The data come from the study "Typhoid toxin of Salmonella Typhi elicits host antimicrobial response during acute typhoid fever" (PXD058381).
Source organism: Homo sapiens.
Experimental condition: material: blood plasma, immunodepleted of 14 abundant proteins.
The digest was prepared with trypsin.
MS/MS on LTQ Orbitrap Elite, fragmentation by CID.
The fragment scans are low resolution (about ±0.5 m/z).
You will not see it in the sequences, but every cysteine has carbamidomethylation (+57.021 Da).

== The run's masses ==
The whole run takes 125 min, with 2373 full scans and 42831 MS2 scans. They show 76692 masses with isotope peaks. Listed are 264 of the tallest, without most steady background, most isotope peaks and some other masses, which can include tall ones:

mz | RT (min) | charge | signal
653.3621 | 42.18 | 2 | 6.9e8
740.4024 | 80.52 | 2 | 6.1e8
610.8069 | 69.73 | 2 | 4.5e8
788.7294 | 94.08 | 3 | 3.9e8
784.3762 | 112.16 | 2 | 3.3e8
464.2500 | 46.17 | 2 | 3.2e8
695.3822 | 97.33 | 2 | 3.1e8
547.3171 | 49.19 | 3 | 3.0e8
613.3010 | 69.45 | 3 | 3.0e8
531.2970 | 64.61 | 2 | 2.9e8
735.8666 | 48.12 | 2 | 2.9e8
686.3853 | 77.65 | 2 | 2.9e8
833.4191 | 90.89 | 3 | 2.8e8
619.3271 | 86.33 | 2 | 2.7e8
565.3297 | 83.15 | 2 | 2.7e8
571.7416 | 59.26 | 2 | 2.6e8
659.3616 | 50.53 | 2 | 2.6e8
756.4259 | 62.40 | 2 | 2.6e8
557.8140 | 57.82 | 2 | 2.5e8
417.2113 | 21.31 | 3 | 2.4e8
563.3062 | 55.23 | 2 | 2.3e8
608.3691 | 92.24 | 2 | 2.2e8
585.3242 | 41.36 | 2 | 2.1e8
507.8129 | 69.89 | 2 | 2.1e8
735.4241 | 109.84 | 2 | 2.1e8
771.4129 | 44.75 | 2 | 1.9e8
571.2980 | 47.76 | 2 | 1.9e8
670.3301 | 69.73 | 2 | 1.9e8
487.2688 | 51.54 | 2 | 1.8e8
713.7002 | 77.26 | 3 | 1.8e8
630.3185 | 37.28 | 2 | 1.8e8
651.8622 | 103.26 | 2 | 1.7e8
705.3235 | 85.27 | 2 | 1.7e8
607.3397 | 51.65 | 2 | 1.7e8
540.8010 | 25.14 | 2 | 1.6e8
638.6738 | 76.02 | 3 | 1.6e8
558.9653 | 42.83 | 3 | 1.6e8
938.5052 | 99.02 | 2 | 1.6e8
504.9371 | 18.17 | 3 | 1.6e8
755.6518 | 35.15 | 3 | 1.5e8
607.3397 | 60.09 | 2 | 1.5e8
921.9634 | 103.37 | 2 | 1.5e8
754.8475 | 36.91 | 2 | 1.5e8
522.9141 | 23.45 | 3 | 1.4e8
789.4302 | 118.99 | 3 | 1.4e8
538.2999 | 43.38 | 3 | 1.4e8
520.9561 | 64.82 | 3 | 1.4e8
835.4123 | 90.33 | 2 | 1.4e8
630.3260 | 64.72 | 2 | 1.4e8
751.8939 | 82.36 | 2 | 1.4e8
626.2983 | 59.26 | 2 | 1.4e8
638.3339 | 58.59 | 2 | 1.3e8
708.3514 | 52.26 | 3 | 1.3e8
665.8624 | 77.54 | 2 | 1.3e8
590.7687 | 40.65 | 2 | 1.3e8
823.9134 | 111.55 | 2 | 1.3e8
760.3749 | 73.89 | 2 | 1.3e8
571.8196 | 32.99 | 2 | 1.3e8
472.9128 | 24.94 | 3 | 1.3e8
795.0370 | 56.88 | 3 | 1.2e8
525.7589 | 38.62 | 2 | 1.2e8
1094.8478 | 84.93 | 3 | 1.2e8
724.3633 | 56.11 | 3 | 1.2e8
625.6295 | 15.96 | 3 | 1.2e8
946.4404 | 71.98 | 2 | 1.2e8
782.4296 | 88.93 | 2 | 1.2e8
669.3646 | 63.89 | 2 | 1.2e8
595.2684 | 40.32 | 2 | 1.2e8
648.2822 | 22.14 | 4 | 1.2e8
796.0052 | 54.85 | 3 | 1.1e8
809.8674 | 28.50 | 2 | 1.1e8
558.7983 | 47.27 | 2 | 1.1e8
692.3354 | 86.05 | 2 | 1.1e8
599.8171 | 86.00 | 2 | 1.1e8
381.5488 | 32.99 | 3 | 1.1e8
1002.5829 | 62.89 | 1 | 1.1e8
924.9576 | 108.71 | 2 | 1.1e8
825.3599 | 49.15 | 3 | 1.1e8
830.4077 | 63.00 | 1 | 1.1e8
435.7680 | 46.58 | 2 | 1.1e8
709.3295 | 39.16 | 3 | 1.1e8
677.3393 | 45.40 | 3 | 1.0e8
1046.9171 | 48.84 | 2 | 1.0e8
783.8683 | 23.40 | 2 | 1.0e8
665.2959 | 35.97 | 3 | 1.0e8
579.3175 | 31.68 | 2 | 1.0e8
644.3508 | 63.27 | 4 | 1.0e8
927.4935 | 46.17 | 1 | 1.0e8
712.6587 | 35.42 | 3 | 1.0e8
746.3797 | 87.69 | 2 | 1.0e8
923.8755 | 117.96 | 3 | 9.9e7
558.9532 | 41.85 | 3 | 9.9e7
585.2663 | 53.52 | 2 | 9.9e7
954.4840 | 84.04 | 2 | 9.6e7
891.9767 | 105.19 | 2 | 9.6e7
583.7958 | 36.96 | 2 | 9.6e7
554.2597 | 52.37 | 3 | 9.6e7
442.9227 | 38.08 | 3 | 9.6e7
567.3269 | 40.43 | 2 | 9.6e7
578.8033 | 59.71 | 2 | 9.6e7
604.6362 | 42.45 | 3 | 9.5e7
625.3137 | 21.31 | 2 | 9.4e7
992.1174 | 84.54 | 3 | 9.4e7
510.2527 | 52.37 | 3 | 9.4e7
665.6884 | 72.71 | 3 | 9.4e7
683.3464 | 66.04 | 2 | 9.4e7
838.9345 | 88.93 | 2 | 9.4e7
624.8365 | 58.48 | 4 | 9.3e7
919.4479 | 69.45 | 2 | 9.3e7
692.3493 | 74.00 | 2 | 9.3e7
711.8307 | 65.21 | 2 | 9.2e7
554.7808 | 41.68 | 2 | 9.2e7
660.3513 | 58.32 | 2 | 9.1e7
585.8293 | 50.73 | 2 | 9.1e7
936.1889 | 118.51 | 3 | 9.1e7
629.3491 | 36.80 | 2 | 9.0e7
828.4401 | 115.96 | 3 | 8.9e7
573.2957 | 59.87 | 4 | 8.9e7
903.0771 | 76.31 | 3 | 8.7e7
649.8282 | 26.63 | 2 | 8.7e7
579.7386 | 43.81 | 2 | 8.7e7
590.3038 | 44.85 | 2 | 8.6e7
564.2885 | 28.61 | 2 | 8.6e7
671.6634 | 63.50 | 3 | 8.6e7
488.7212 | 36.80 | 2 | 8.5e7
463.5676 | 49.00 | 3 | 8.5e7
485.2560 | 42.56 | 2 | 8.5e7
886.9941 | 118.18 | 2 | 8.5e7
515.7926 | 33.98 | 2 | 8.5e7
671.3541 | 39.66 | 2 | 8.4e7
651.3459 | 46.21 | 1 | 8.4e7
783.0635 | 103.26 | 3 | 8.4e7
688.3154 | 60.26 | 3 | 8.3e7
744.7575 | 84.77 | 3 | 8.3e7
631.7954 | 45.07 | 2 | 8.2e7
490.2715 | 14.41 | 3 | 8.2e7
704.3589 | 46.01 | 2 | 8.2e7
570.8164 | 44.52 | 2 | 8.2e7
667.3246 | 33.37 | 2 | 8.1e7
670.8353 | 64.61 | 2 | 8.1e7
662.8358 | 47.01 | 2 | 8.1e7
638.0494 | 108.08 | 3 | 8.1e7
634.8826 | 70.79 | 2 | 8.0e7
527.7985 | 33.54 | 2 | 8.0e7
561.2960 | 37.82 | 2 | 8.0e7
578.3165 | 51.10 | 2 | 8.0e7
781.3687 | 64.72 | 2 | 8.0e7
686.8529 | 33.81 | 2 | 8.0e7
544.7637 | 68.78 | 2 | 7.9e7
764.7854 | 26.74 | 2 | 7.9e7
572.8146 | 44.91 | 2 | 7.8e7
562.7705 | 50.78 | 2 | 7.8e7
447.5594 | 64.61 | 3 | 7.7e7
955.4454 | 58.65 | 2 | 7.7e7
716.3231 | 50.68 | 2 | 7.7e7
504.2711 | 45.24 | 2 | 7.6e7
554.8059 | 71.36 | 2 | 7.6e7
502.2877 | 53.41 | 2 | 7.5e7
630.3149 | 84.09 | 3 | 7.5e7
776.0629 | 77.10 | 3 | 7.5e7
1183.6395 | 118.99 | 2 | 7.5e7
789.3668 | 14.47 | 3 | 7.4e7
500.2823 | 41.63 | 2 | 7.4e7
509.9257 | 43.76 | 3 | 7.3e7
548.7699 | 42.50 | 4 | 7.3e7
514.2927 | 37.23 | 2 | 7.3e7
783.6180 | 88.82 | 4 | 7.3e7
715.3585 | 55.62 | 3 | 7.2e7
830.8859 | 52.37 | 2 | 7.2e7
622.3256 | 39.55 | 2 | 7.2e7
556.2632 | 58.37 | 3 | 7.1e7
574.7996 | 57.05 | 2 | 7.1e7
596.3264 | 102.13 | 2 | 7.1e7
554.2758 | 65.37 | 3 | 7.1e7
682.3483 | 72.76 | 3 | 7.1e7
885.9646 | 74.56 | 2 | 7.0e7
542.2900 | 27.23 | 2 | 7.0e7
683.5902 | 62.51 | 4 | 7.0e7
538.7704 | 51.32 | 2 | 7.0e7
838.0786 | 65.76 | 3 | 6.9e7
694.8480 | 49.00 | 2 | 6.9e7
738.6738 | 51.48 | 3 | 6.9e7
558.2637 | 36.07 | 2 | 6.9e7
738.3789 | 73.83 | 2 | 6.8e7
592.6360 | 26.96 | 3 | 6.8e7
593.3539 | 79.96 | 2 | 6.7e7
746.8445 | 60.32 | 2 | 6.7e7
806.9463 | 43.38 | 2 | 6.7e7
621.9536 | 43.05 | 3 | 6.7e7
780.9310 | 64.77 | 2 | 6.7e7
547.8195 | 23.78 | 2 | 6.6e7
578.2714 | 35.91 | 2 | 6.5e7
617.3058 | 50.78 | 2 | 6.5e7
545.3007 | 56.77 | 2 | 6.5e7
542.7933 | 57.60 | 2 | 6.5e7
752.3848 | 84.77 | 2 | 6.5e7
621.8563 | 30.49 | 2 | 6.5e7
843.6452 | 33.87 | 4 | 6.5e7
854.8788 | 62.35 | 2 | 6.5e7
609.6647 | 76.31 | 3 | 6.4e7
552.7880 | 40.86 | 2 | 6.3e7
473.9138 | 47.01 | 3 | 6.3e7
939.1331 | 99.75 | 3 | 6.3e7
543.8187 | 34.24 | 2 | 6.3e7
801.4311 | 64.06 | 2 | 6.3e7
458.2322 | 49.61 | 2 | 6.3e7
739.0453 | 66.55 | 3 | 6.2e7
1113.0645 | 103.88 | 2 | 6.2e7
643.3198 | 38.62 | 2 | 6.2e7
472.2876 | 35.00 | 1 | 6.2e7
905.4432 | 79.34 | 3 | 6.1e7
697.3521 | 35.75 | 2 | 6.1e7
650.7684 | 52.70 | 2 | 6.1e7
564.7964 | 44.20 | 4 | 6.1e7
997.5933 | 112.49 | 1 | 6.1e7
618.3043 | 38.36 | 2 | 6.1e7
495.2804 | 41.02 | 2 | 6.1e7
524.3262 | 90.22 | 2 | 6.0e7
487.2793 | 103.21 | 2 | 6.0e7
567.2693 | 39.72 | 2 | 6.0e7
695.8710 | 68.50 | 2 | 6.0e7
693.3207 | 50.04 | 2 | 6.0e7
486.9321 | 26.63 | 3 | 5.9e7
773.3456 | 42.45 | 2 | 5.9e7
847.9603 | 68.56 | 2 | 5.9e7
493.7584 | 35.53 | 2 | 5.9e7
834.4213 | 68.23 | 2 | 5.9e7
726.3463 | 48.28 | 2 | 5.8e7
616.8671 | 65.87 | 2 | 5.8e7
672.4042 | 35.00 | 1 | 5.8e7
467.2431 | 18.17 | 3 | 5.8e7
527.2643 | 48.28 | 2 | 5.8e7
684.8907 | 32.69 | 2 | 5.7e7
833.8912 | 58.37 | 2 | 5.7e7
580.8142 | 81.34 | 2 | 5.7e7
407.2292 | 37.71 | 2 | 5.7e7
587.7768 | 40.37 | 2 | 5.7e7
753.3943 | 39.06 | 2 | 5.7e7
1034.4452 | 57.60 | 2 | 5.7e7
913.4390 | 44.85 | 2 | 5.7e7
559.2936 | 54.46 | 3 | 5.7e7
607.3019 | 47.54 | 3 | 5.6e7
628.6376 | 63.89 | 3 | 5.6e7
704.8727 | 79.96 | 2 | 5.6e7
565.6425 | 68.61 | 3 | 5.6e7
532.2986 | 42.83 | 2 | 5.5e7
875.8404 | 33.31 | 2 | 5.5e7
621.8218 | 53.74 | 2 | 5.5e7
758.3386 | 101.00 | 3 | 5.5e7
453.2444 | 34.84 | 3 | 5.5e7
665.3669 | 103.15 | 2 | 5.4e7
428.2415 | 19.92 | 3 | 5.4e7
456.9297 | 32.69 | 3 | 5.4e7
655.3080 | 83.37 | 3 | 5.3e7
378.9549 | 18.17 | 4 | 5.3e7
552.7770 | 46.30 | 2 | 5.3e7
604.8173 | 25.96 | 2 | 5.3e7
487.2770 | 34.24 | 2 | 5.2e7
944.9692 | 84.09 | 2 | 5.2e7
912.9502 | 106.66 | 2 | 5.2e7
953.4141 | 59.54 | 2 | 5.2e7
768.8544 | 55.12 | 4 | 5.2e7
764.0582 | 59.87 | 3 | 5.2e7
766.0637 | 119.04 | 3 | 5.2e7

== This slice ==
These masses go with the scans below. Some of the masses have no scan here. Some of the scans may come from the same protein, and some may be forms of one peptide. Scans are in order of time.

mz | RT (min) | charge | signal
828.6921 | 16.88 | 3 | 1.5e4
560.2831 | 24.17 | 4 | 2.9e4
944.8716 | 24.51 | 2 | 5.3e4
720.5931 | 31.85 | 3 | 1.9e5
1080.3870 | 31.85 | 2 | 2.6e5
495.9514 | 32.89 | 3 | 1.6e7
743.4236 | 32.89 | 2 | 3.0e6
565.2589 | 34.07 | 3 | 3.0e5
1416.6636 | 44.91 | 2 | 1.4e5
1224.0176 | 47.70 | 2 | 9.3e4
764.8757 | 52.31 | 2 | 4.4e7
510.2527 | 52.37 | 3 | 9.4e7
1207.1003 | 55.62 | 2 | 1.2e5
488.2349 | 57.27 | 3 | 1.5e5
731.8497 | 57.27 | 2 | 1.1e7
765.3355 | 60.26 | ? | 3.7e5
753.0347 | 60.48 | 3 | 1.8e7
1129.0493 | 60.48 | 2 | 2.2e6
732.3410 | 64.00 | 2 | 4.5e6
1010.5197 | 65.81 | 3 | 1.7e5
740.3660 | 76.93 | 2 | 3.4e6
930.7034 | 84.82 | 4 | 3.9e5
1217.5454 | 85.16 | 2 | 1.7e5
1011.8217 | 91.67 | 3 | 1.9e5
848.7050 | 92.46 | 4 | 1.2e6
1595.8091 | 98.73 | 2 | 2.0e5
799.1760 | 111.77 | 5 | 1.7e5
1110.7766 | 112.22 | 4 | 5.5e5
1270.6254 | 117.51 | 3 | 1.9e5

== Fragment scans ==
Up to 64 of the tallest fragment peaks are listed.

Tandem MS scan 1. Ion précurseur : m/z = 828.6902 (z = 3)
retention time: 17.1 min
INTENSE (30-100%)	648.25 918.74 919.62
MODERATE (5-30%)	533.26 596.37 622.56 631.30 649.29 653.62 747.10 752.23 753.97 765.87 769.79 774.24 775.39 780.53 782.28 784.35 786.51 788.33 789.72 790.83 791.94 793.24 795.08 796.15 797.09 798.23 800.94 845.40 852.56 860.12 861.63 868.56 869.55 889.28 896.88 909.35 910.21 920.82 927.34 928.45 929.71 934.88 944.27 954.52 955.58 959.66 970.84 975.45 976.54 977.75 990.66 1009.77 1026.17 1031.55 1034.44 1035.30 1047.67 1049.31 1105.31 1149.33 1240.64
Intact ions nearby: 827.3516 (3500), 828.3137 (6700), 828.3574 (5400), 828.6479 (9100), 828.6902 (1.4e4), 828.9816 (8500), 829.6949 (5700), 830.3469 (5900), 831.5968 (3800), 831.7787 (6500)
Fragment annotation:
| m/z | ion |
|---|---|
| 780.53 | y7 |
| 1240.64 | y10 |
| 790.83 | y13++ |
| 918.74 | y15++ |
| 976.54 | y16++ |
| 533.26 | b4 |
| 648.25 | b5 |
| 784.35 | b12++ |
| 775.39 | b12-H2O++ |
| 649.29 | b5 M+1 |
First choice: RCTDDVR(cit)PQDCYHGAGEQYR
ID confidence: speculative
Lower-ranked matches: RCTDDVRPQDCYHGAGEQYR isolated at M+1 (speculative); RCTDDVRPQ(deam)DCYHGAGEQYR (speculative)
Protein: Hepatocyte growth factor-like protein (MST1, P26927) (or a close relative), if the peptide is right

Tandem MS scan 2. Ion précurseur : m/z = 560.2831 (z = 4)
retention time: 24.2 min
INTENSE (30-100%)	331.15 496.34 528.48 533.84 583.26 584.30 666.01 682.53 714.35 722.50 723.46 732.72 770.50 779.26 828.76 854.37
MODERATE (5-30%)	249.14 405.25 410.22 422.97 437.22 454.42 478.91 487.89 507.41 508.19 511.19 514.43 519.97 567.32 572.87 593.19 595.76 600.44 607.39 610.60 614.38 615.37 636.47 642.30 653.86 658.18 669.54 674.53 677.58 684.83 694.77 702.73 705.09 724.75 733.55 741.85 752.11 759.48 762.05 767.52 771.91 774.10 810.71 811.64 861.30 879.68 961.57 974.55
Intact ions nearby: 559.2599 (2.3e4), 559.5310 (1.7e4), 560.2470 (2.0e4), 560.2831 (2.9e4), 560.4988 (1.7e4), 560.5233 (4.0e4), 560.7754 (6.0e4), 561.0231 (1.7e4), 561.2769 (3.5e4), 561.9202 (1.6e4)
Fragment annotation: none made
First choice: unidentified

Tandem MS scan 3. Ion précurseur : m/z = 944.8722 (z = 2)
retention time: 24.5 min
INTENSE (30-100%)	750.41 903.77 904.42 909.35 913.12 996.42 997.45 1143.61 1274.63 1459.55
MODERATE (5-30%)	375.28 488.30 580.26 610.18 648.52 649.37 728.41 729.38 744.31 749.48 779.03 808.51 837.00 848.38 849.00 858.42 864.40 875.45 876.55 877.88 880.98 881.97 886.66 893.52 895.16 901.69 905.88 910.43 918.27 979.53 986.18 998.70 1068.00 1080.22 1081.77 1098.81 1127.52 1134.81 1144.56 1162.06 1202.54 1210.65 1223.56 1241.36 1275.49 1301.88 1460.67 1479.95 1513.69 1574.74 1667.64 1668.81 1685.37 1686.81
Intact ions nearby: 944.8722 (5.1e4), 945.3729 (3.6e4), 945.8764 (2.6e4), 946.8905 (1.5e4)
Fragment annotation:
| m/z | ion |
|---|---|
| 375.28 | y4 |
| 488.30 | y5 |
| 648.52 | y6 |
| 749.48 | y7 |
| 909.35 | y8 |
| 996.42 | y9 |
| 1143.61 | y10 |
| 1274.63 | y11 |
| 1459.55 | y13 |
| 1574.74 | y14 |
| 880.98 | y16++ |
| 893.52 | b8 |
| 979.53 | y9-NH3 |
| 728.41 | b7-H2O |
| 729.38 | b7-NH3 |
| 875.45 | b8-H2O |
| 1223.56 | b11-H2O |
| 1667.64 | b15-H2O |
| 910.43 | y8 M+1 |
| 997.45 | y9 M+1 |
| 1144.56 | y10 M+1 |
| 1275.49 | y11 M+1 |
| 1460.67 | y13 M+1 |
| 1668.81 | b15-H2O M+1 |
First choice: QGEN(deam)GQMM(ox)SCTCLGNGK
ID confidence: tentative
Lower-ranked matches: QGEN(deam)GQM(ox)MSCTCLGNGK (tentative)
Protein: Fibronectin (FN1, P02751)

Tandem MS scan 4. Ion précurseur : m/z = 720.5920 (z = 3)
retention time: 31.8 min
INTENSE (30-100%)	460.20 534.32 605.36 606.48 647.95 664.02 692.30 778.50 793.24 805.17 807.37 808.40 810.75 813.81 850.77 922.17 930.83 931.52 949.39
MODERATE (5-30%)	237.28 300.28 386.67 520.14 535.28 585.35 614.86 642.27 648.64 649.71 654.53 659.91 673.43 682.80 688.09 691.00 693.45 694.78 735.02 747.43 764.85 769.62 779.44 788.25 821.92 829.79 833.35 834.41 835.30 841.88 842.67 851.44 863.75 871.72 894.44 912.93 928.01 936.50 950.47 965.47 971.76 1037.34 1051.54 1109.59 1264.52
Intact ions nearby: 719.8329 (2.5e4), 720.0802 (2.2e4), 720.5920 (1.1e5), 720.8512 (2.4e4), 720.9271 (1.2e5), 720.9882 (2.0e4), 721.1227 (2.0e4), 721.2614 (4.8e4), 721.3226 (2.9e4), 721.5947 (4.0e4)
Fragment annotation:
| m/z | ion |
|---|---|
| 534.32 | y4 |
| 605.36 | y5 |
| 692.30 | y6 |
| 807.37 | y7 |
| 936.50 | y8 |
| 1051.54 | y9 |
| 664.02 | y11++ |
| 764.85 | y13++ |
| 793.24 | y14++ |
| 850.77 | y15++ |
| 930.83 | y16++ |
| 1037.34 | y18++ |
| 300.28 | b3 |
| 460.20 | b4 |
| 747.43 | b7 |
| 834.41 | b8 |
| 949.39 | b9 |
| 735.02 | b13++ |
| 778.50 | b14++ |
| 813.81 | b15++ |
| 841.88 | y15-H2O++ |
| 535.28 | y4 M+1 |
| 693.45 | y6 M+1 |
| 808.40 | y7 M+1 |
| 950.47 | b9 M+1 |
First choice: SLVCN(deam)GDSDCDEDSADEDR
ID confidence: firm
Protein: Complement component C7 (C7, P10643)

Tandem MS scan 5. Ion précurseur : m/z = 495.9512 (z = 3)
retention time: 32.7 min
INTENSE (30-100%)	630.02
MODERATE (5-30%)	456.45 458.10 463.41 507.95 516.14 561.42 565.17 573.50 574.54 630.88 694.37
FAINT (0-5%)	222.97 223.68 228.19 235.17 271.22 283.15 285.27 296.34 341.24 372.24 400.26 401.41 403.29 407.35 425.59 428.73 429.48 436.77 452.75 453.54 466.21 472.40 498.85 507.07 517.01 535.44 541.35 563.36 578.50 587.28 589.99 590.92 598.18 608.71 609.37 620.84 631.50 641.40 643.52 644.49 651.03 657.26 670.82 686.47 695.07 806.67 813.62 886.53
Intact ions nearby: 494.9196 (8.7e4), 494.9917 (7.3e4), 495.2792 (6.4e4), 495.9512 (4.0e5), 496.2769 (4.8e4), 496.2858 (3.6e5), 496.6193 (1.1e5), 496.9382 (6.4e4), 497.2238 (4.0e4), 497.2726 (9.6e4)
Fragment annotation:
| m/z | ion |
|---|---|
| 401.41 | y6++ |
| 516.14 | y8++ |
| 630.02 | y10++ |
| 694.37 | y11++ |
| 463.41 | y11+++ |
| 456.45 | b4 |
| 573.50 | y9++ or y4 |
First choice: VKIDQTVEELRR
ID confidence: good
Lower-ranked matches: VQDLSSQVQRVVK (speculative)
Protein: Apolipoprotein A-IV (APOA4, P06727)

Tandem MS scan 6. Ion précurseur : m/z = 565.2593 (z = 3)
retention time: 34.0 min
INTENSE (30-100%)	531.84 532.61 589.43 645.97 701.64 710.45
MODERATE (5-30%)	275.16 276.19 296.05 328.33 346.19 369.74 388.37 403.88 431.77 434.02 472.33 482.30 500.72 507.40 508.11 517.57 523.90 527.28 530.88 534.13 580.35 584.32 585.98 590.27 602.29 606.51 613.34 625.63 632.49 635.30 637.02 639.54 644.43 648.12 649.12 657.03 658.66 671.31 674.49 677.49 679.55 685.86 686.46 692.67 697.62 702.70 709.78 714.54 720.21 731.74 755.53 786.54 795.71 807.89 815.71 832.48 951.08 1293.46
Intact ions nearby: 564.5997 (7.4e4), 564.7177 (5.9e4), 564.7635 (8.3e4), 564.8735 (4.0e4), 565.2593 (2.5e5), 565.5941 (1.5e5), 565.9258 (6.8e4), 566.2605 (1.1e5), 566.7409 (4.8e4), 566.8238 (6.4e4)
Fragment annotation:
| m/z | ion |
|---|---|
| 346.19 | y3 |
| 482.30 | y8++ |
| 531.84 | y9++ |
| 589.43 | y10++ |
| 645.97 | y11++ |
| 710.45 | y12++ |
| 275.16 | b2 |
| 517.57 | b4 |
| 632.49 | b5 |
| 832.48 | b7 |
| 328.33 | y3-H2O |
| 637.02 | y11-H2O++ |
| 701.64 | y12-H2O++ |
| 714.54 | b6-NH3 |
First choice: NCELDVTCN(deam)IKNGR
ID confidence: fair
Lower-ranked matches: NCELDVTCNIKN(deam)GR (speculative)
Protein: Coagulation factor IX (F9, P00740)

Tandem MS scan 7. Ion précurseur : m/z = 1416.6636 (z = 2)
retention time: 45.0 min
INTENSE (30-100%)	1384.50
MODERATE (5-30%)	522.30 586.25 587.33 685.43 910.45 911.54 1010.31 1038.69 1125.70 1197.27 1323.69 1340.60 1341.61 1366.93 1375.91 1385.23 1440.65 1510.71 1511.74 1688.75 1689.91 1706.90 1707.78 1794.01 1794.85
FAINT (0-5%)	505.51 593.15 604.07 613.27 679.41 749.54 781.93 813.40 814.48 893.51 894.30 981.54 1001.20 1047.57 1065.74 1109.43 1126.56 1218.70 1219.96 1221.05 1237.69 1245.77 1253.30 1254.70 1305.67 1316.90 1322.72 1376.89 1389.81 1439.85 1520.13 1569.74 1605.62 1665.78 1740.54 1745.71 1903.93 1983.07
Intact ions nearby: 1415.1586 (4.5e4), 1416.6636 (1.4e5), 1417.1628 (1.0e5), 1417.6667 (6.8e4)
Fragment annotation:
| m/z | ion |
|---|---|
| 813.40 | y7 |
| 910.45 | y8 |
| 1038.69 | y9 |
| 1125.70 | y10 |
| 1340.60 | y12 |
| 1439.85 | y13 |
| 1510.71 | y14 |
| 1706.90 | y16 |
| 1794.01 | y17 |
| 1253.30 | y23++ |
| 814.48 | b7 |
| 1323.69 | y12-NH3 |
| 1688.75 | y16-H2O |
| 1903.93 | y18-H2O |
| 1109.43 | b10-NH3 |
| 1305.67 | b12-NH3 |
| 1375.91 | b13-H2O |
| 1341.61 | y12 M+1 |
| 1376.89 | b13-H2O M+1 |
| 1440.65 | y13 M+1 |
| 1511.74 | y14 M+1 |
First choice: QAQQMVQPQSPVAVSQSKPGCYDNGK
ID confidence: good
Protein: Fibronectin (FN1, P02751)

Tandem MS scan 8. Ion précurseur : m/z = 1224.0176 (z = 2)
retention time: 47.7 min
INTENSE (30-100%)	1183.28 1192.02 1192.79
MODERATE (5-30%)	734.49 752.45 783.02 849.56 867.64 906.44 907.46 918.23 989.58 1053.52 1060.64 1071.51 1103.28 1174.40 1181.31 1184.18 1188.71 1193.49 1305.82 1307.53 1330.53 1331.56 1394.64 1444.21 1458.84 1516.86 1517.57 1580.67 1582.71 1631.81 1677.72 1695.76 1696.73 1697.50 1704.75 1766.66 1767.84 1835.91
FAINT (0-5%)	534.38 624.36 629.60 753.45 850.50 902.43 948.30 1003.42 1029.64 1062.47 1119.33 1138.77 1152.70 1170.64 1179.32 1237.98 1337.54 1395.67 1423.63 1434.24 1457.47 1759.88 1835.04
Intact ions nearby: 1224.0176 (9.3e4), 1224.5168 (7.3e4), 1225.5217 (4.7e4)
Fragment annotation:
| m/z | ion |
|---|---|
| 624.36 | y5 |
| 902.43 | y7 |
| 989.58 | y8 |
| 1060.64 | y9 |
| 1307.53 | y11 |
| 1394.64 | y12 |
| 1580.67 | y14 |
| 1695.76 | y15 |
| 1766.66 | y16 |
| 948.30 | y17++ |
| 1029.64 | y18++ |
| 1103.28 | y19++ |
| 752.45 | b6 |
| 867.64 | b7 |
| 1053.52 | b9 |
| 1458.84 | b13 |
| 1677.72 | y15-H2O |
| 734.49 | b6-H2O |
| 849.56 | b7-H2O |
| 906.44 | b8-H2O |
| 907.46 | b8-NH3 |
| 1395.67 | y12 M+1 |
| 1696.73 | y15 M+1 |
| 1767.84 | y16 M+1 |
First choice: ELFYKADGESCSASMM(ox)YQEGK
ID confidence: tentative
Lower-ranked matches: ELFYKADGESCSASM(ox)MYQEGK (speculative)
Protein: Antithrombin-III (SERPINC1, P01008)

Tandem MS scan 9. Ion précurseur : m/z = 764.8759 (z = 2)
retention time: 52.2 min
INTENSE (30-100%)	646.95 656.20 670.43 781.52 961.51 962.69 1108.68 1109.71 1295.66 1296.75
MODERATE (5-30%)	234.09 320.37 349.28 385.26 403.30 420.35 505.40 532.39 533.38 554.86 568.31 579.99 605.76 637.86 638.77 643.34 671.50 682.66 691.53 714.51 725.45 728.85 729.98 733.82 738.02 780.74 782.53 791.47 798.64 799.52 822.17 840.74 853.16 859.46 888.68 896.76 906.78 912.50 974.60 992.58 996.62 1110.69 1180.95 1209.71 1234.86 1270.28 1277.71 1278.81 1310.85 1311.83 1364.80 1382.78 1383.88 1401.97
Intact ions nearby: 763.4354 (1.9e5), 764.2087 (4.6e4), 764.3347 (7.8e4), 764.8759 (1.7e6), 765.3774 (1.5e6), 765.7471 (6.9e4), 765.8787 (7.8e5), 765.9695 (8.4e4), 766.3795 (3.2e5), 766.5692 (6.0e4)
Fragment annotation:
| m/z | ion |
|---|---|
| 349.28 | y3 |
| 420.35 | y4 |
| 533.38 | y5 |
| 670.43 | y6 |
| 798.64 | y7 |
| 961.51 | y8 |
| 1108.68 | y9 |
| 554.86 | y9++ |
| 1209.71 | y10 |
| 1310.85 | y11 |
| 656.20 | y11++ |
| 691.53 | y12++ |
| 320.37 | b3 |
| 568.31 | b5 |
| 859.46 | b7 |
| 996.62 | b8 |
| 1295.66 | b11 |
| 1382.78 | b12 |
| 781.52 | y7-NH3 |
| 646.95 | y11-H2O++ |
| 1277.71 | b11-H2O |
| 403.30 | b4-H2O or y4-NH3 |
| 1364.80 | y12-NH3 or b12-H2O |
| 671.50 | y6 M+1 |
| 782.53 | y7-NH3 M+1 |
| 799.52 | y7 M+1 |
| 962.69 | y8 M+1 |
| 1278.81 | b11-H2O M+1 |
| 1311.83 | y11 M+1 |
| 1383.88 | b12 M+1 |
First choice: FATTFYQHLADSK
ID confidence: firm
Protein: Antithrombin-III (SERPINC1, P01008)

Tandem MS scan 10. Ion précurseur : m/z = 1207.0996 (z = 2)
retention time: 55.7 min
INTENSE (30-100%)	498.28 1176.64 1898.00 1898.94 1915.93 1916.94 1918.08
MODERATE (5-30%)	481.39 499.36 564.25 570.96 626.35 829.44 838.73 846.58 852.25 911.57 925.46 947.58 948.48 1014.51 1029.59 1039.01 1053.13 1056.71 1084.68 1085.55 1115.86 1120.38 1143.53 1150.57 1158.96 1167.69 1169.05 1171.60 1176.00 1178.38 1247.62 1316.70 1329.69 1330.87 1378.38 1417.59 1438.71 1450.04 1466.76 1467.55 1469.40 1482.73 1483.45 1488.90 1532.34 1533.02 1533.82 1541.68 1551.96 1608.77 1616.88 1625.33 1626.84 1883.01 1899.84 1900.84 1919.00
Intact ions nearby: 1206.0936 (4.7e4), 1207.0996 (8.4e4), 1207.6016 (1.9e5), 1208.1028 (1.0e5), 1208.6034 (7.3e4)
Fragment annotation:
| m/z | ion |
|---|---|
| 925.46 | y9 |
| 1329.69 | y12 |
| 1466.76 | y13 |
| 1915.93 | y17 |
| 498.28 | b4 |
| 626.35 | b5 |
| 846.58 | b7 |
| 947.58 | b8 |
| 1084.68 | b9 |
| 1247.62 | b10 |
| 1488.90 | b12 |
| 564.25 | y5-NH3 |
| 1898.94 | y17-NH3 |
| 481.39 | b4-NH3 |
| 829.44 | b7-NH3 |
| 1056.71 | a9 |
| 499.36 | b4 M+1 |
| 1085.55 | b9 M+1 |
| 1899.84 | y17-NH3 M+1 |
| 1916.94 | y17 M+1 |
First choice: RLIDQYGTHYLQSGSLGGEYR
ID confidence: firm
Protein: Complement component C7 (C7, P10643)

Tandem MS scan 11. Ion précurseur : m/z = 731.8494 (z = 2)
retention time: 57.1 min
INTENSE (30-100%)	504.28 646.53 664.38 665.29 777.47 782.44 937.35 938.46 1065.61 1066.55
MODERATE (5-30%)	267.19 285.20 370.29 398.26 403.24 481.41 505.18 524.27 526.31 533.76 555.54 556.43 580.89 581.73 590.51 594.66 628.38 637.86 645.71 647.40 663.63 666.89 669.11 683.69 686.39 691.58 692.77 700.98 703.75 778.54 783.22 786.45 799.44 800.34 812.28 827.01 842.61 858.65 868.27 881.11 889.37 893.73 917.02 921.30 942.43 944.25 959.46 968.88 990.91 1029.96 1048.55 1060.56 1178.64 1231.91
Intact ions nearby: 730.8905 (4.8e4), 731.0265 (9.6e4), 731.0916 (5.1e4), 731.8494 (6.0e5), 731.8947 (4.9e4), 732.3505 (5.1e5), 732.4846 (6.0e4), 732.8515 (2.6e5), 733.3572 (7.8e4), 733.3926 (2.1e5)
Fragment annotation:
| m/z | ion |
|---|---|
| 403.24 | y4 |
| 504.28 | y5 |
| 664.38 | y6 |
| 777.47 | y7 |
| 937.35 | y8 |
| 1065.61 | y9 |
| 1178.64 | y10 |
| 646.53 | y11++ |
| 285.20 | b3 |
| 398.26 | b4 |
| 526.31 | b5 |
| 686.39 | b6 |
| 799.44 | b7 |
| 959.46 | b8 |
| 1060.56 | b9 |
| 1048.55 | y9-NH3 |
| 267.19 | b3-H2O |
| 782.44 | b7-NH3 |
| 942.43 | b8-NH3 |
| 370.29 | a4 |
| 505.18 | y5 M+1 |
| 665.29 | y6 M+1 |
| 778.54 | y7 M+1 |
| 800.34 | b7 M+1 |
| 938.46 | y8 M+1 |
| 1066.55 | y9 M+1 |
First choice: GNLLQCICTGNGR
ID confidence: firm
Protein: Fibronectin (FN1, P02751)

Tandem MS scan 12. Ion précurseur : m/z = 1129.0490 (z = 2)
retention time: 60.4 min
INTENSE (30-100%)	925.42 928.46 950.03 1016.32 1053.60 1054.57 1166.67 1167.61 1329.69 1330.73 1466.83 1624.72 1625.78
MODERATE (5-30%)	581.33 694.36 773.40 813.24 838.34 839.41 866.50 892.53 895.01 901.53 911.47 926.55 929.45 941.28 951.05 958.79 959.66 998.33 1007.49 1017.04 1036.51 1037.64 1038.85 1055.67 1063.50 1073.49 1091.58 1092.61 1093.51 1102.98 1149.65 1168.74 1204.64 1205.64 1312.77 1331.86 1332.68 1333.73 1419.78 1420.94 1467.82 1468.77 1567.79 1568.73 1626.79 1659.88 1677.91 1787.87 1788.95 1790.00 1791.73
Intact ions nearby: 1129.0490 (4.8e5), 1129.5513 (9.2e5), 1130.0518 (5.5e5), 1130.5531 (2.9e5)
Compared with scan 10, the neutral mass is about 156.10 Da lighter. The peaks in common include that scan's y9, y12 and y13. Moved by the same mass: scan 10's b9 to 928.46 (b8 here), b10 to 1091.58 (b9 here), b12 to 1332.68 (b11 here).
Fragment annotation:
| m/z | ion |
|---|---|
| 581.33 | y5 |
| 694.36 | y6 |
| 838.34 | y8 |
| 925.42 | y9 |
| 1053.60 | y10 |
| 1166.67 | y11 |
| 1329.69 | y12 |
| 1466.83 | y13 |
| 1567.79 | y14 |
| 1624.72 | y15 |
| 1787.87 | y16 |
| 958.79 | y17++ |
| 1016.32 | y18++ |
| 928.46 | b8 |
| 1091.58 | b9 |
| 1204.64 | b10 |
| 1332.68 | b11 |
| 1419.78 | b12 |
| 1036.51 | y10-NH3 |
| 773.40 | b7-H2O |
| 911.47 | b8-NH3 |
| 1073.49 | b9-H2O |
| 1659.88 | b15-NH3 |
| 1063.50 | a9 or y19-H2O++ |
| 839.41 | y8 M+1 |
| 926.55 | y9 M+1 |
| 929.45 | b8 M+1 |
| 1037.64 | y10-NH3 M+1 |
| 1054.57 | y10 M+1 |
| 1167.61 | y11 M+1 |
| 1205.64 | b10 M+1 |
| 1330.73 | y12 M+1 |
| 1333.73 | b11 M+1 |
| 1420.94 | b12 M+1 |
| 1467.82 | y13 M+1 |
| 1568.73 | y14 M+1 |
| 1625.78 | y15 M+1 |
| 1788.95 | y16 M+1 |
First choice: LIDQYGTHYLQSGSLGGEYR
ID confidence: firm
Protein: Complement component C7 (C7, P10643)

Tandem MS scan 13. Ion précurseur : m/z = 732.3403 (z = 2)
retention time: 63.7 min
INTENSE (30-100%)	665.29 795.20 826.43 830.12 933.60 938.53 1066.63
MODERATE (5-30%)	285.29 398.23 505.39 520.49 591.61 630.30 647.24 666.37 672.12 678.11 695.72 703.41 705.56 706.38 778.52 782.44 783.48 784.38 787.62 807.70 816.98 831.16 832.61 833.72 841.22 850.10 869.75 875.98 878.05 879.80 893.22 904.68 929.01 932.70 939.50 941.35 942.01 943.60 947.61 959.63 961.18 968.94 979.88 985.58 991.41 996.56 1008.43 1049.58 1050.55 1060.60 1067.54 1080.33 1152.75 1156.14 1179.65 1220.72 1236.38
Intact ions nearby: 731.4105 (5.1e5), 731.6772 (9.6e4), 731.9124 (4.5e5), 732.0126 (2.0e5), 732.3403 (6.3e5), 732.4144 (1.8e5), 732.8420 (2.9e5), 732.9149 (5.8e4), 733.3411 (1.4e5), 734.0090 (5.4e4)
Against scan 11, the neutral mass is about 0.98 Da heavier. The peaks in common include scan 11's b3, b8 and b9.
Fragment annotation:
| m/z | ion |
|---|---|
| 505.39 | y5 |
| 665.29 | y6 |
| 778.52 | y7 |
| 938.53 | y8 |
| 1066.63 | y9 |
| 1179.65 | y10 |
| 285.29 | b3 |
| 959.63 | b8 |
| 1060.60 | b9 |
| 1049.58 | y9-NH3 |
| 666.37 | y6 M+1 |
| 939.50 | y8 M+1 |
| 1050.55 | y9-NH3 M+1 |
| 1067.54 | y9 M+1 |
First choice: GNLLQCICTGN(deam)GR
ID confidence: good
Protein: Fibronectin (FN1, P02751)

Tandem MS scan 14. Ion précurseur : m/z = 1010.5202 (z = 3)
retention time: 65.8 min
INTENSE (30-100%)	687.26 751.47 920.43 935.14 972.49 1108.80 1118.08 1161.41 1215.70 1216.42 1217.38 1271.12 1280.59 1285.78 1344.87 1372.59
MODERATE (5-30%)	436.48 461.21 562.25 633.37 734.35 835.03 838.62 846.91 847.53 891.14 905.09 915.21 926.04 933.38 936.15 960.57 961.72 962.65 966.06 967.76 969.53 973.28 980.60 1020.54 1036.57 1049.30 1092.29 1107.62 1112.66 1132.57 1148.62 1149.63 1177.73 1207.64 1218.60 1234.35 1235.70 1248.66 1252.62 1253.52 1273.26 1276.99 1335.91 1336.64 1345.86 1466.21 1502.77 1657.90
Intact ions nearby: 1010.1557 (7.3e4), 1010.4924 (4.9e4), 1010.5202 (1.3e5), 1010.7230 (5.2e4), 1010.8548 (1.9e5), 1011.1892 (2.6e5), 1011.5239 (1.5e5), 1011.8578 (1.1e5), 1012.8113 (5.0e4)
Fragment annotation:
| m/z | ion |
|---|---|
| 461.21 | y4 |
| 633.37 | y6 |
| 734.35 | y7 |
| 847.53 | y8 |
| 960.57 | y9 |
| 1107.62 | y10 |
| 1235.70 | y11 |
| 1372.59 | y12 |
| 935.14 | y17++ |
| 1049.30 | y19++ |
| 1118.08 | y20++ |
| 1215.70 | y22++ |
| 1280.59 | y23++ |
| 920.43 | y25+++ |
| 972.49 | y27+++ |
| 933.38 | b9 |
| 1248.66 | b12 |
| 1657.90 | b16 |
| 1092.29 | b20++ |
| 1148.62 | b21++ |
| 1335.91 | b25++ |
| 926.04 | y17-H2O++ |
| 1108.80 | y20-H2O++ |
First choice: N(deam)GVAQEPVHLDSPAIKHQFLLTGDTQGR
ID confidence: fair
Lower-ranked matches: NGVAQ(deam)EPVHLDSPAIKHQFLLTGDTQGR (speculative)
Protein: Alpha-1B-glycoprotein (A1BG, P04217)

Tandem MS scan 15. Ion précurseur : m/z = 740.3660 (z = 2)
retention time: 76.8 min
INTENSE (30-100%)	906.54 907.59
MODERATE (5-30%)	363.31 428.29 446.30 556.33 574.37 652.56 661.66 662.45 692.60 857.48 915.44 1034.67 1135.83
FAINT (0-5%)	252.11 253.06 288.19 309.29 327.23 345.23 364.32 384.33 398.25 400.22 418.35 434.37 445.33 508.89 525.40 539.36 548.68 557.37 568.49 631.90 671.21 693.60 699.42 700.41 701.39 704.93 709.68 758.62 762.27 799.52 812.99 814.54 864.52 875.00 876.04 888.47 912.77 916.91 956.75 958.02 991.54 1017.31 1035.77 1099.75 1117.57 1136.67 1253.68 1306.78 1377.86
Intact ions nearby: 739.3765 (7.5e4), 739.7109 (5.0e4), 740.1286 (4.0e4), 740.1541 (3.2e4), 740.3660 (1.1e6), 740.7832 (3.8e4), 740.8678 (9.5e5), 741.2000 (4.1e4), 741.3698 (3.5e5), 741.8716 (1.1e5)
Fragment annotation:
| m/z | ion |
|---|---|
| 363.31 | y3 |
| 434.37 | y4 |
| 906.54 | y8 |
| 1034.67 | y9 |
| 568.49 | y10++ |
| 661.66 | y11++ |
| 345.23 | b3 |
| 446.30 | b4 |
| 574.37 | b5 |
| 888.47 | y8-H2O |
| 652.56 | y11-H2O++ |
| 327.23 | b3-H2O |
| 428.29 | b4-H2O |
| 556.33 | b5-H2O |
| 915.44 | b8-H2O |
| 1099.75 | b10-H2O |
| 418.35 | a4 |
| 907.59 | y8 M+1 |
| 1035.77 | y9 M+1 |
First choice: GTWTQPFDLASTR
ID confidence: firm
Protein: Corticosteroid-binding globulin (SERPINA6, P08185)

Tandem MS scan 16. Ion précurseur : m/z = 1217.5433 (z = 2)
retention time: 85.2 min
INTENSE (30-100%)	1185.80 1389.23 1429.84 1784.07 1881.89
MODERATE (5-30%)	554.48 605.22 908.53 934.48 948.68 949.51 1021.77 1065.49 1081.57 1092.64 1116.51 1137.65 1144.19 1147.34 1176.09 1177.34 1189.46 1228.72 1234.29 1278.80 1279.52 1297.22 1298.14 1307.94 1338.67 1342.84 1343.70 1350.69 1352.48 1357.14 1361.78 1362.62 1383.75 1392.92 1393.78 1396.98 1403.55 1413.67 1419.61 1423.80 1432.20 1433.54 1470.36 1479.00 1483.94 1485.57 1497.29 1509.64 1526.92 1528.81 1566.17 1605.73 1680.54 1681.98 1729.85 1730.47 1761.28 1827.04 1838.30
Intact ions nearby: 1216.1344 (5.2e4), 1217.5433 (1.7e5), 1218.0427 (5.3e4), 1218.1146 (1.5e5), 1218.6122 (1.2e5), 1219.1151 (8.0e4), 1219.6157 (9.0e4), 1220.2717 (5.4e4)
Fragment annotation:
| m/z | ion |
|---|---|
| 934.48 | y8 |
| 1081.57 | y9 |
| 1342.84 | y11 |
| 1413.67 | y12 |
| 1526.92 | y13 |
| 908.53 | b7 |
| 1021.77 | b8 |
| 1092.64 | b9 |
| 1509.64 | y13-NH3 |
First choice: HYYESEVLAM(ox)NFQDWATASR
ID confidence: good
Protein: Corticosteroid-binding globulin (SERPINA6, P08185)

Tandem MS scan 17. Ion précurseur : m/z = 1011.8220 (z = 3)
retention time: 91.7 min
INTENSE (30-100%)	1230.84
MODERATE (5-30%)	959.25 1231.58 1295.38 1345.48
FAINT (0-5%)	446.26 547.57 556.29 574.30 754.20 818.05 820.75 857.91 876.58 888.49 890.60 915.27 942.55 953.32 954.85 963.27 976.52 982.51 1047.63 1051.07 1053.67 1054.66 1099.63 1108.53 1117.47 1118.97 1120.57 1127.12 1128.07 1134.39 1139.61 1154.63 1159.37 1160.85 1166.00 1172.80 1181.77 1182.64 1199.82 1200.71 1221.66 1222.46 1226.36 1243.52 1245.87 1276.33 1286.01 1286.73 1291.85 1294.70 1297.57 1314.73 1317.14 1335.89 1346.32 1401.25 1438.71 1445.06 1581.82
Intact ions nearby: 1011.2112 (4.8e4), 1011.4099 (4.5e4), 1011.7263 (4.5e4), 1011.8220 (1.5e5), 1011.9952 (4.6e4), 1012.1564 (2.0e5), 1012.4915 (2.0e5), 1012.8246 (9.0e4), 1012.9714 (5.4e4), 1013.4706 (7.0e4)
Fragment annotation:
| m/z | ion |
|---|---|
| 1053.67 | y9 |
| 1051.07 | y18++ |
| 1108.53 | y19++ |
| 1230.84 | y21++ |
| 820.75 | y21+++ |
| 1221.66 | y21-H2O++ |
| 556.29 | b5-H2O |
| 959.25 | y16++ or y24+++ |
| 1054.66 | y9 M+1 |
First choice: GTWTQPFDLASTREENFYVDETTVVK
ID confidence: firm
Protein: Corticosteroid-binding globulin (SERPINA6, P08185)

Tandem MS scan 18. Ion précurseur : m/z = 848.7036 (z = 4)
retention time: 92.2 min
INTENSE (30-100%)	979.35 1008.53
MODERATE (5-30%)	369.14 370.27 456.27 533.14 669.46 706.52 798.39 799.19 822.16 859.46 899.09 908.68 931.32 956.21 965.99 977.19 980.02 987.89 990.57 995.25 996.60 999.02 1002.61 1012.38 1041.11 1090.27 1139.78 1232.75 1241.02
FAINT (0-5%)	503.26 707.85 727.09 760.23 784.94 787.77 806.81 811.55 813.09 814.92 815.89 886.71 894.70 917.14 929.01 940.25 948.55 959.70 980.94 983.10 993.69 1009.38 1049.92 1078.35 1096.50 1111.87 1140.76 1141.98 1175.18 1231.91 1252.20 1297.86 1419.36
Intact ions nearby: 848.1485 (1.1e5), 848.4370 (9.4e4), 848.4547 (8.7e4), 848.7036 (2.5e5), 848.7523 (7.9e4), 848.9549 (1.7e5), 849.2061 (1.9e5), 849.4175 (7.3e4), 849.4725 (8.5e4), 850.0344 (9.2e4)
Fragment annotation:
| m/z | ion |
|---|---|
| 369.14 | y3 |
| 456.27 | y4 |
| 669.46 | y6 |
| 798.39 | y7 |
| 1090.27 | b20++ |
| 1139.78 | b21++ |
| 1241.02 | b23++ |
| 979.35 | b27+++ |
| 1008.53 | b28+++ |
| 1096.50 | y10-NH3 |
| 965.99 | y27-NH3+++ or y27-H2O+++ |
First choice: YEVSVYALKDTLTSRPAQGVVTTLENVSPPR isolated at M+1
ID confidence: tentative
Lower-ranked matches: YEVSVYALKDTLTSRPAQ(deam)GVVTTLENVSPPR (speculative)
Protein: Fibronectin (FN1, P02751), if the peptide is right

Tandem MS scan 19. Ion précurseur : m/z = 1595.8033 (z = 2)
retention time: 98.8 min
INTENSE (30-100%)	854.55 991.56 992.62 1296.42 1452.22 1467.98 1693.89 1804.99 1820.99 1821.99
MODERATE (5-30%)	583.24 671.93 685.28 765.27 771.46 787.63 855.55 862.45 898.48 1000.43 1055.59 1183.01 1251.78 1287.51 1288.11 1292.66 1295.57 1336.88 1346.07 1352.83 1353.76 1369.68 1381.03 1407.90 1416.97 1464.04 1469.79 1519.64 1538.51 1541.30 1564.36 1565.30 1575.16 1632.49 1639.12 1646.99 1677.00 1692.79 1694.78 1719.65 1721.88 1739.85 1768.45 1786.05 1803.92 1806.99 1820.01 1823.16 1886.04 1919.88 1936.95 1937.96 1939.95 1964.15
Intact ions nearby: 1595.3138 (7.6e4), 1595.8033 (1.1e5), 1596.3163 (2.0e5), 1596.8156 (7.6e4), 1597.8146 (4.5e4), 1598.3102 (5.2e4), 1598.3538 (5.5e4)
Fragment annotation:
| m/z | ion |
|---|---|
| 854.55 | y7 |
| 991.56 | y8 |
| 1251.78 | y10 |
| 1352.83 | y11 |
| 1467.98 | y12 |
| 1693.89 | y14 |
| 1821.99 | y15 |
| 1936.95 | y16 |
| 1296.42 | y22++ |
| 1416.97 | y25++ |
| 1452.22 | y26++ |
| 1369.68 | b14 |
| 1939.95 | b19 |
| 1803.92 | y15-H2O |
| 1804.99 | y15-NH3 |
| 1336.88 | y23-H2O++ |
| 1407.90 | y25-H2O++ |
| 855.55 | y7 M+1 |
| 1694.78 | y14 M+1 |
| 1823.16 | y15 M+1 |
| 1937.96 | y16 M+1 |
First choice: GTEAAAVPEVELSDQPEN(deam)TFLHPIIQIDR
ID confidence: fair
Protein: Thyroxine-binding globulin (SERPINA7, P05543), if the peptide is right

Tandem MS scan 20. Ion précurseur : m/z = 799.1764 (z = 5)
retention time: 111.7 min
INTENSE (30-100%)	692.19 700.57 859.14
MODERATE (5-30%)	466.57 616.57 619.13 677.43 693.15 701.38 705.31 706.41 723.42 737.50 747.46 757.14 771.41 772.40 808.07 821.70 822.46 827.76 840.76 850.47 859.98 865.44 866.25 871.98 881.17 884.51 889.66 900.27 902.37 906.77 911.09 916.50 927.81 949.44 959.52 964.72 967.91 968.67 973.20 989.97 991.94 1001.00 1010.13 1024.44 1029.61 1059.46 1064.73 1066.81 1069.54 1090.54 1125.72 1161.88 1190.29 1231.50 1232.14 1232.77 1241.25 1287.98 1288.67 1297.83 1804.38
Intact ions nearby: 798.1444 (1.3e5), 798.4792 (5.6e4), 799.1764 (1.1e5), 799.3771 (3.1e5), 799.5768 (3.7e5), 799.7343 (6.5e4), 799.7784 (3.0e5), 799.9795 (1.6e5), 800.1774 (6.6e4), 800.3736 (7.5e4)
Fragment annotation:
| m/z | ion |
|---|---|
| 771.41 | y7 |
| 1231.50 | y11 |
| 616.57 | y11++ |
| 700.57 | y13++ |
| 757.14 | y14++ |
| 871.98 | y16++ |
| 973.20 | y18++ |
| 1029.61 | y19++ |
| 723.42 | b6 |
| 692.19 | b13++ |
| 967.91 | b18++ |
| 1024.44 | b19++ |
| 1125.72 | b21++ |
| 1190.29 | b22++ |
| 705.31 | b6-H2O |
| 706.41 | b6-NH3 |
| 949.44 | b8-NH3 |
| 772.40 | y7 M+1 |
First choice: LHDNQN(deam)GWSGDSAPVELILSDETLPAPEFSPEPESGR
ID confidence: fair
Lower-ranked matches: LHDN(deam)QNGWSGDSAPVELILSDETLPAPEFSPEPESGR (speculative)
Protein: Alpha-1B-glycoprotein (A1BG, P04217)

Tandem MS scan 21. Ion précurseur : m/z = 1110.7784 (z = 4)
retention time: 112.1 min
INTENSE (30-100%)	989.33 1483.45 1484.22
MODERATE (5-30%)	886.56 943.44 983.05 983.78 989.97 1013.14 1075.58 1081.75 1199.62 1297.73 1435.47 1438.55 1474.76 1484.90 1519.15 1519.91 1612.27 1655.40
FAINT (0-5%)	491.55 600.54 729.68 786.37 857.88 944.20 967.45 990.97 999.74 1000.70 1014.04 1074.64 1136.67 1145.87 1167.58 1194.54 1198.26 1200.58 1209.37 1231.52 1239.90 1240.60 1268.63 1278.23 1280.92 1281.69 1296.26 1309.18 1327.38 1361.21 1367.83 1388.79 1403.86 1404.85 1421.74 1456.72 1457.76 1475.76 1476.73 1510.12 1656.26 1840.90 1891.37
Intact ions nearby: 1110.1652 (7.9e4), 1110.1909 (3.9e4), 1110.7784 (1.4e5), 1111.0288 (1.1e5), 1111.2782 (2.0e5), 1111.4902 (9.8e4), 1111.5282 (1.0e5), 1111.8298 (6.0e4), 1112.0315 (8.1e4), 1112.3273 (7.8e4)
Fragment annotation:
| m/z | ion |
|---|---|
| 1388.79 | y12 |
| 943.44 | y16++ |
| 1081.75 | y18++ |
| 1297.73 | y22++ |
| 1435.47 | y24++ |
| 1483.45 | y25++ |
| 1519.15 | y26++ |
| 1013.14 | y26+++ |
| 1612.27 | y27++ |
| 1403.86 | b13 |
| 1474.76 | b14 |
| 1075.58 | b20++ |
| 1278.23 | b23++ |
| 1199.62 | b12-H2O |
| 1456.72 | b14-H2O |
| 989.33 | y25+++ or a10 |
| 1404.85 | b13 M+1 |
| 1475.76 | b14 M+1 |
First choice: TGQEALSQTTISWAPFQDTSEYIISCHPVGTDEEPLQ(deam)FR
ID confidence: tentative
Lower-ranked matches: TGQEALSQTTISWAPFQDTSEYIISCHPVGTDEEPLQFR isolated at M+1 (speculative)
Protein: Fibronectin (FN1, P02751), if the peptide is right

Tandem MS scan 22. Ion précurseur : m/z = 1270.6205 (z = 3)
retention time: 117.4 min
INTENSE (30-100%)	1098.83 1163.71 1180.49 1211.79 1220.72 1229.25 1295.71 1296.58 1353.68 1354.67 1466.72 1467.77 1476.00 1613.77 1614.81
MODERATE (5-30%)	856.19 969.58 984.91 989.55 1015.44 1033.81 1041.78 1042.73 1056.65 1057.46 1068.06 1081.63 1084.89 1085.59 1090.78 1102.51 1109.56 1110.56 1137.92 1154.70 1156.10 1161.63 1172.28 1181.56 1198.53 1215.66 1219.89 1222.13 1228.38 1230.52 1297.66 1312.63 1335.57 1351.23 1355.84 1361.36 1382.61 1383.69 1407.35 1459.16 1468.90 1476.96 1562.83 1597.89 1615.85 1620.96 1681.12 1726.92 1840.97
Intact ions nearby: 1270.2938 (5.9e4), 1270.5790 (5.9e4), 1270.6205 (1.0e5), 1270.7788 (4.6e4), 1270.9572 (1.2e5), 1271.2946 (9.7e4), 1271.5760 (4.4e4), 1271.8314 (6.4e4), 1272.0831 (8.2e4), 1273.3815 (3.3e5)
Fragment annotation:
| m/z | ion |
|---|---|
| 969.58 | y9 |
| 1353.68 | y13 |
| 1466.72 | y14 |
| 1613.77 | y15 |
| 1726.92 | y16 |
| 1351.23 | y25++ |
| 1476.00 | y27++ |
| 1109.56 | b9 |
| 1180.49 | b10 |
| 1295.71 | b11 |
| 1382.61 | b12 |
| 984.91 | b17++ |
| 1098.83 | b19++ |
| 1229.25 | b21++ |
| 1163.71 | b20-H2O++ |
| 1562.83 | b28-H2O++ |
| 1181.56 | b10 M+1 |
| 1296.58 | b11 M+1 |
| 1383.69 | b12 M+1 |
| 1467.77 | y14 M+1 |
| 1614.81 | y15 M+1 |
First choice: FATTFYQHLADSKNDNDN(deam)IFLSPLSISTAFAMTK
ID confidence: speculative
Lower-ranked matches: FATTFYQHLADSKN(deam)DNDNIFLSPLSISTAFAMTK (speculative); FATTFYQHLADSKNDN(deam)DNIFLSPLSISTAFAMTK (speculative); FATTFYQHLADSKNDNDNIFLSPLSISTAFAMTK isolated at M+1 (speculative)
Protein: Antithrombin-III (SERPINC1, P01008), if the peptide is right

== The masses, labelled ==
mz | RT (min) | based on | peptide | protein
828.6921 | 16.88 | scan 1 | RCTDDVR(cit)PQDCYHGAGEQYR (only a guess) | MST1 (or a close relative), if the peptide is right
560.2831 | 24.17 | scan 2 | unlabelled | -
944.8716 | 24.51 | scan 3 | QGEN(deam)GQMM(ox)SCTCLGNGK (site uncertain) | FN1
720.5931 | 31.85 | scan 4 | SLVCN(deam)GDSDCDEDSADEDR | C7
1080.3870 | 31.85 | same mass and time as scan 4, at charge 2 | SLVCN(deam)GDSDCDEDSADEDR | C7
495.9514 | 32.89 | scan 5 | VKIDQTVEELRR | APOA4
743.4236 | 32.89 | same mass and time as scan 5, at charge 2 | VKIDQTVEELRR | APOA4
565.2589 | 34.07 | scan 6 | NCELDVTCN(deam)IKNGR (site uncertain) | F9
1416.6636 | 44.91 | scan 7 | QAQQMVQPQSPVAVSQSKPGCYDNGK | FN1
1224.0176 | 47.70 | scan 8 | ELFYKADGESCSASMM(ox)YQEGK (site uncertain) | SERPINC1
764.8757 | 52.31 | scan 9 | FATTFYQHLADSK | SERPINC1
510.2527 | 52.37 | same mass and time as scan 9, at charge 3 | FATTFYQHLADSK | SERPINC1
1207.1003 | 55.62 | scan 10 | RLIDQYGTHYLQSGSLGGEYR | C7
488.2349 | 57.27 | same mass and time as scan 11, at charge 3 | GNLLQCICTGNGR | FN1
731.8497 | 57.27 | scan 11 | GNLLQCICTGNGR | FN1
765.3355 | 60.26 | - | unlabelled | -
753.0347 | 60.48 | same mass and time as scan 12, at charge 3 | LIDQYGTHYLQSGSLGGEYR | C7
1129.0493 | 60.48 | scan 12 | LIDQYGTHYLQSGSLGGEYR | C7
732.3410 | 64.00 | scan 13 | GNLLQCICTGN(deam)GR | FN1
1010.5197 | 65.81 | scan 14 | N(deam)GVAQEPVHLDSPAIKHQFLLTGDTQGR (site uncertain) | A1BG
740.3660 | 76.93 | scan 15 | GTWTQPFDLASTR | SERPINA6
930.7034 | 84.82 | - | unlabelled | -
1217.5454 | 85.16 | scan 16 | HYYESEVLAM(ox)NFQDWATASR | SERPINA6
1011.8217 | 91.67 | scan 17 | GTWTQPFDLASTREENFYVDETTVVK | SERPINA6
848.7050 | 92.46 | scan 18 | YEVSVYALKDTLTSRPAQGVVTTLENVSPPR isolated at M+1 (uncertain) | FN1, if the peptide is right
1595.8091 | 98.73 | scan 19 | GTEAAAVPEVELSDQPEN(deam)TFLHPIIQIDR (uncertain) | SERPINA7, if the peptide is right
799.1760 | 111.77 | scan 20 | LHDNQN(deam)GWSGDSAPVELILSDETLPAPEFSPEPESGR (site uncertain) | A1BG
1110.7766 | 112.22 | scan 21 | TGQEALSQTTISWAPFQDTSEYIISCHPVGTDEEPLQ(deam)FR (only a guess) | FN1, if the peptide is right
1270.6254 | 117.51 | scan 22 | FATTFYQHLADSKNDNDN(deam)IFLSPLSISTAFAMTK (only a guess) | SERPINC1, if the peptide is right

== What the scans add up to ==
- Scans 3, 7, 11 and 13: 3 peptides of Fibronectin (FN1, P02751). These scans cover residues 32-57, 253-265 and 2358-2374 of its 2477 residues. Scans 18 and 21 may belong here too.
- Scans 4, 10 and 12: 3 peptides of Complement component C7 (C7, P10643). These scans cover residues 100-118 and 294-314 of its 843 residues.
- Scans 8 and 9: 2 peptides of Antithrombin-III (SERPINC1, P01008). These scans cover residues 90-102 and 269-289 of its 464 residues. Scan 22 may belong here too.
- Scans 14 and 20: 2 peptides of Alpha-1B-glycoprotein (A1BG, P04217). These scans cover residues 63-90 and 283-319 of its 495 residues.
- Scans 15, 16 and 17: 3 peptides of Corticosteroid-binding globulin (SERPINA6, P08185). These scans cover residues 149-168 and 205-230 of its 405 residues.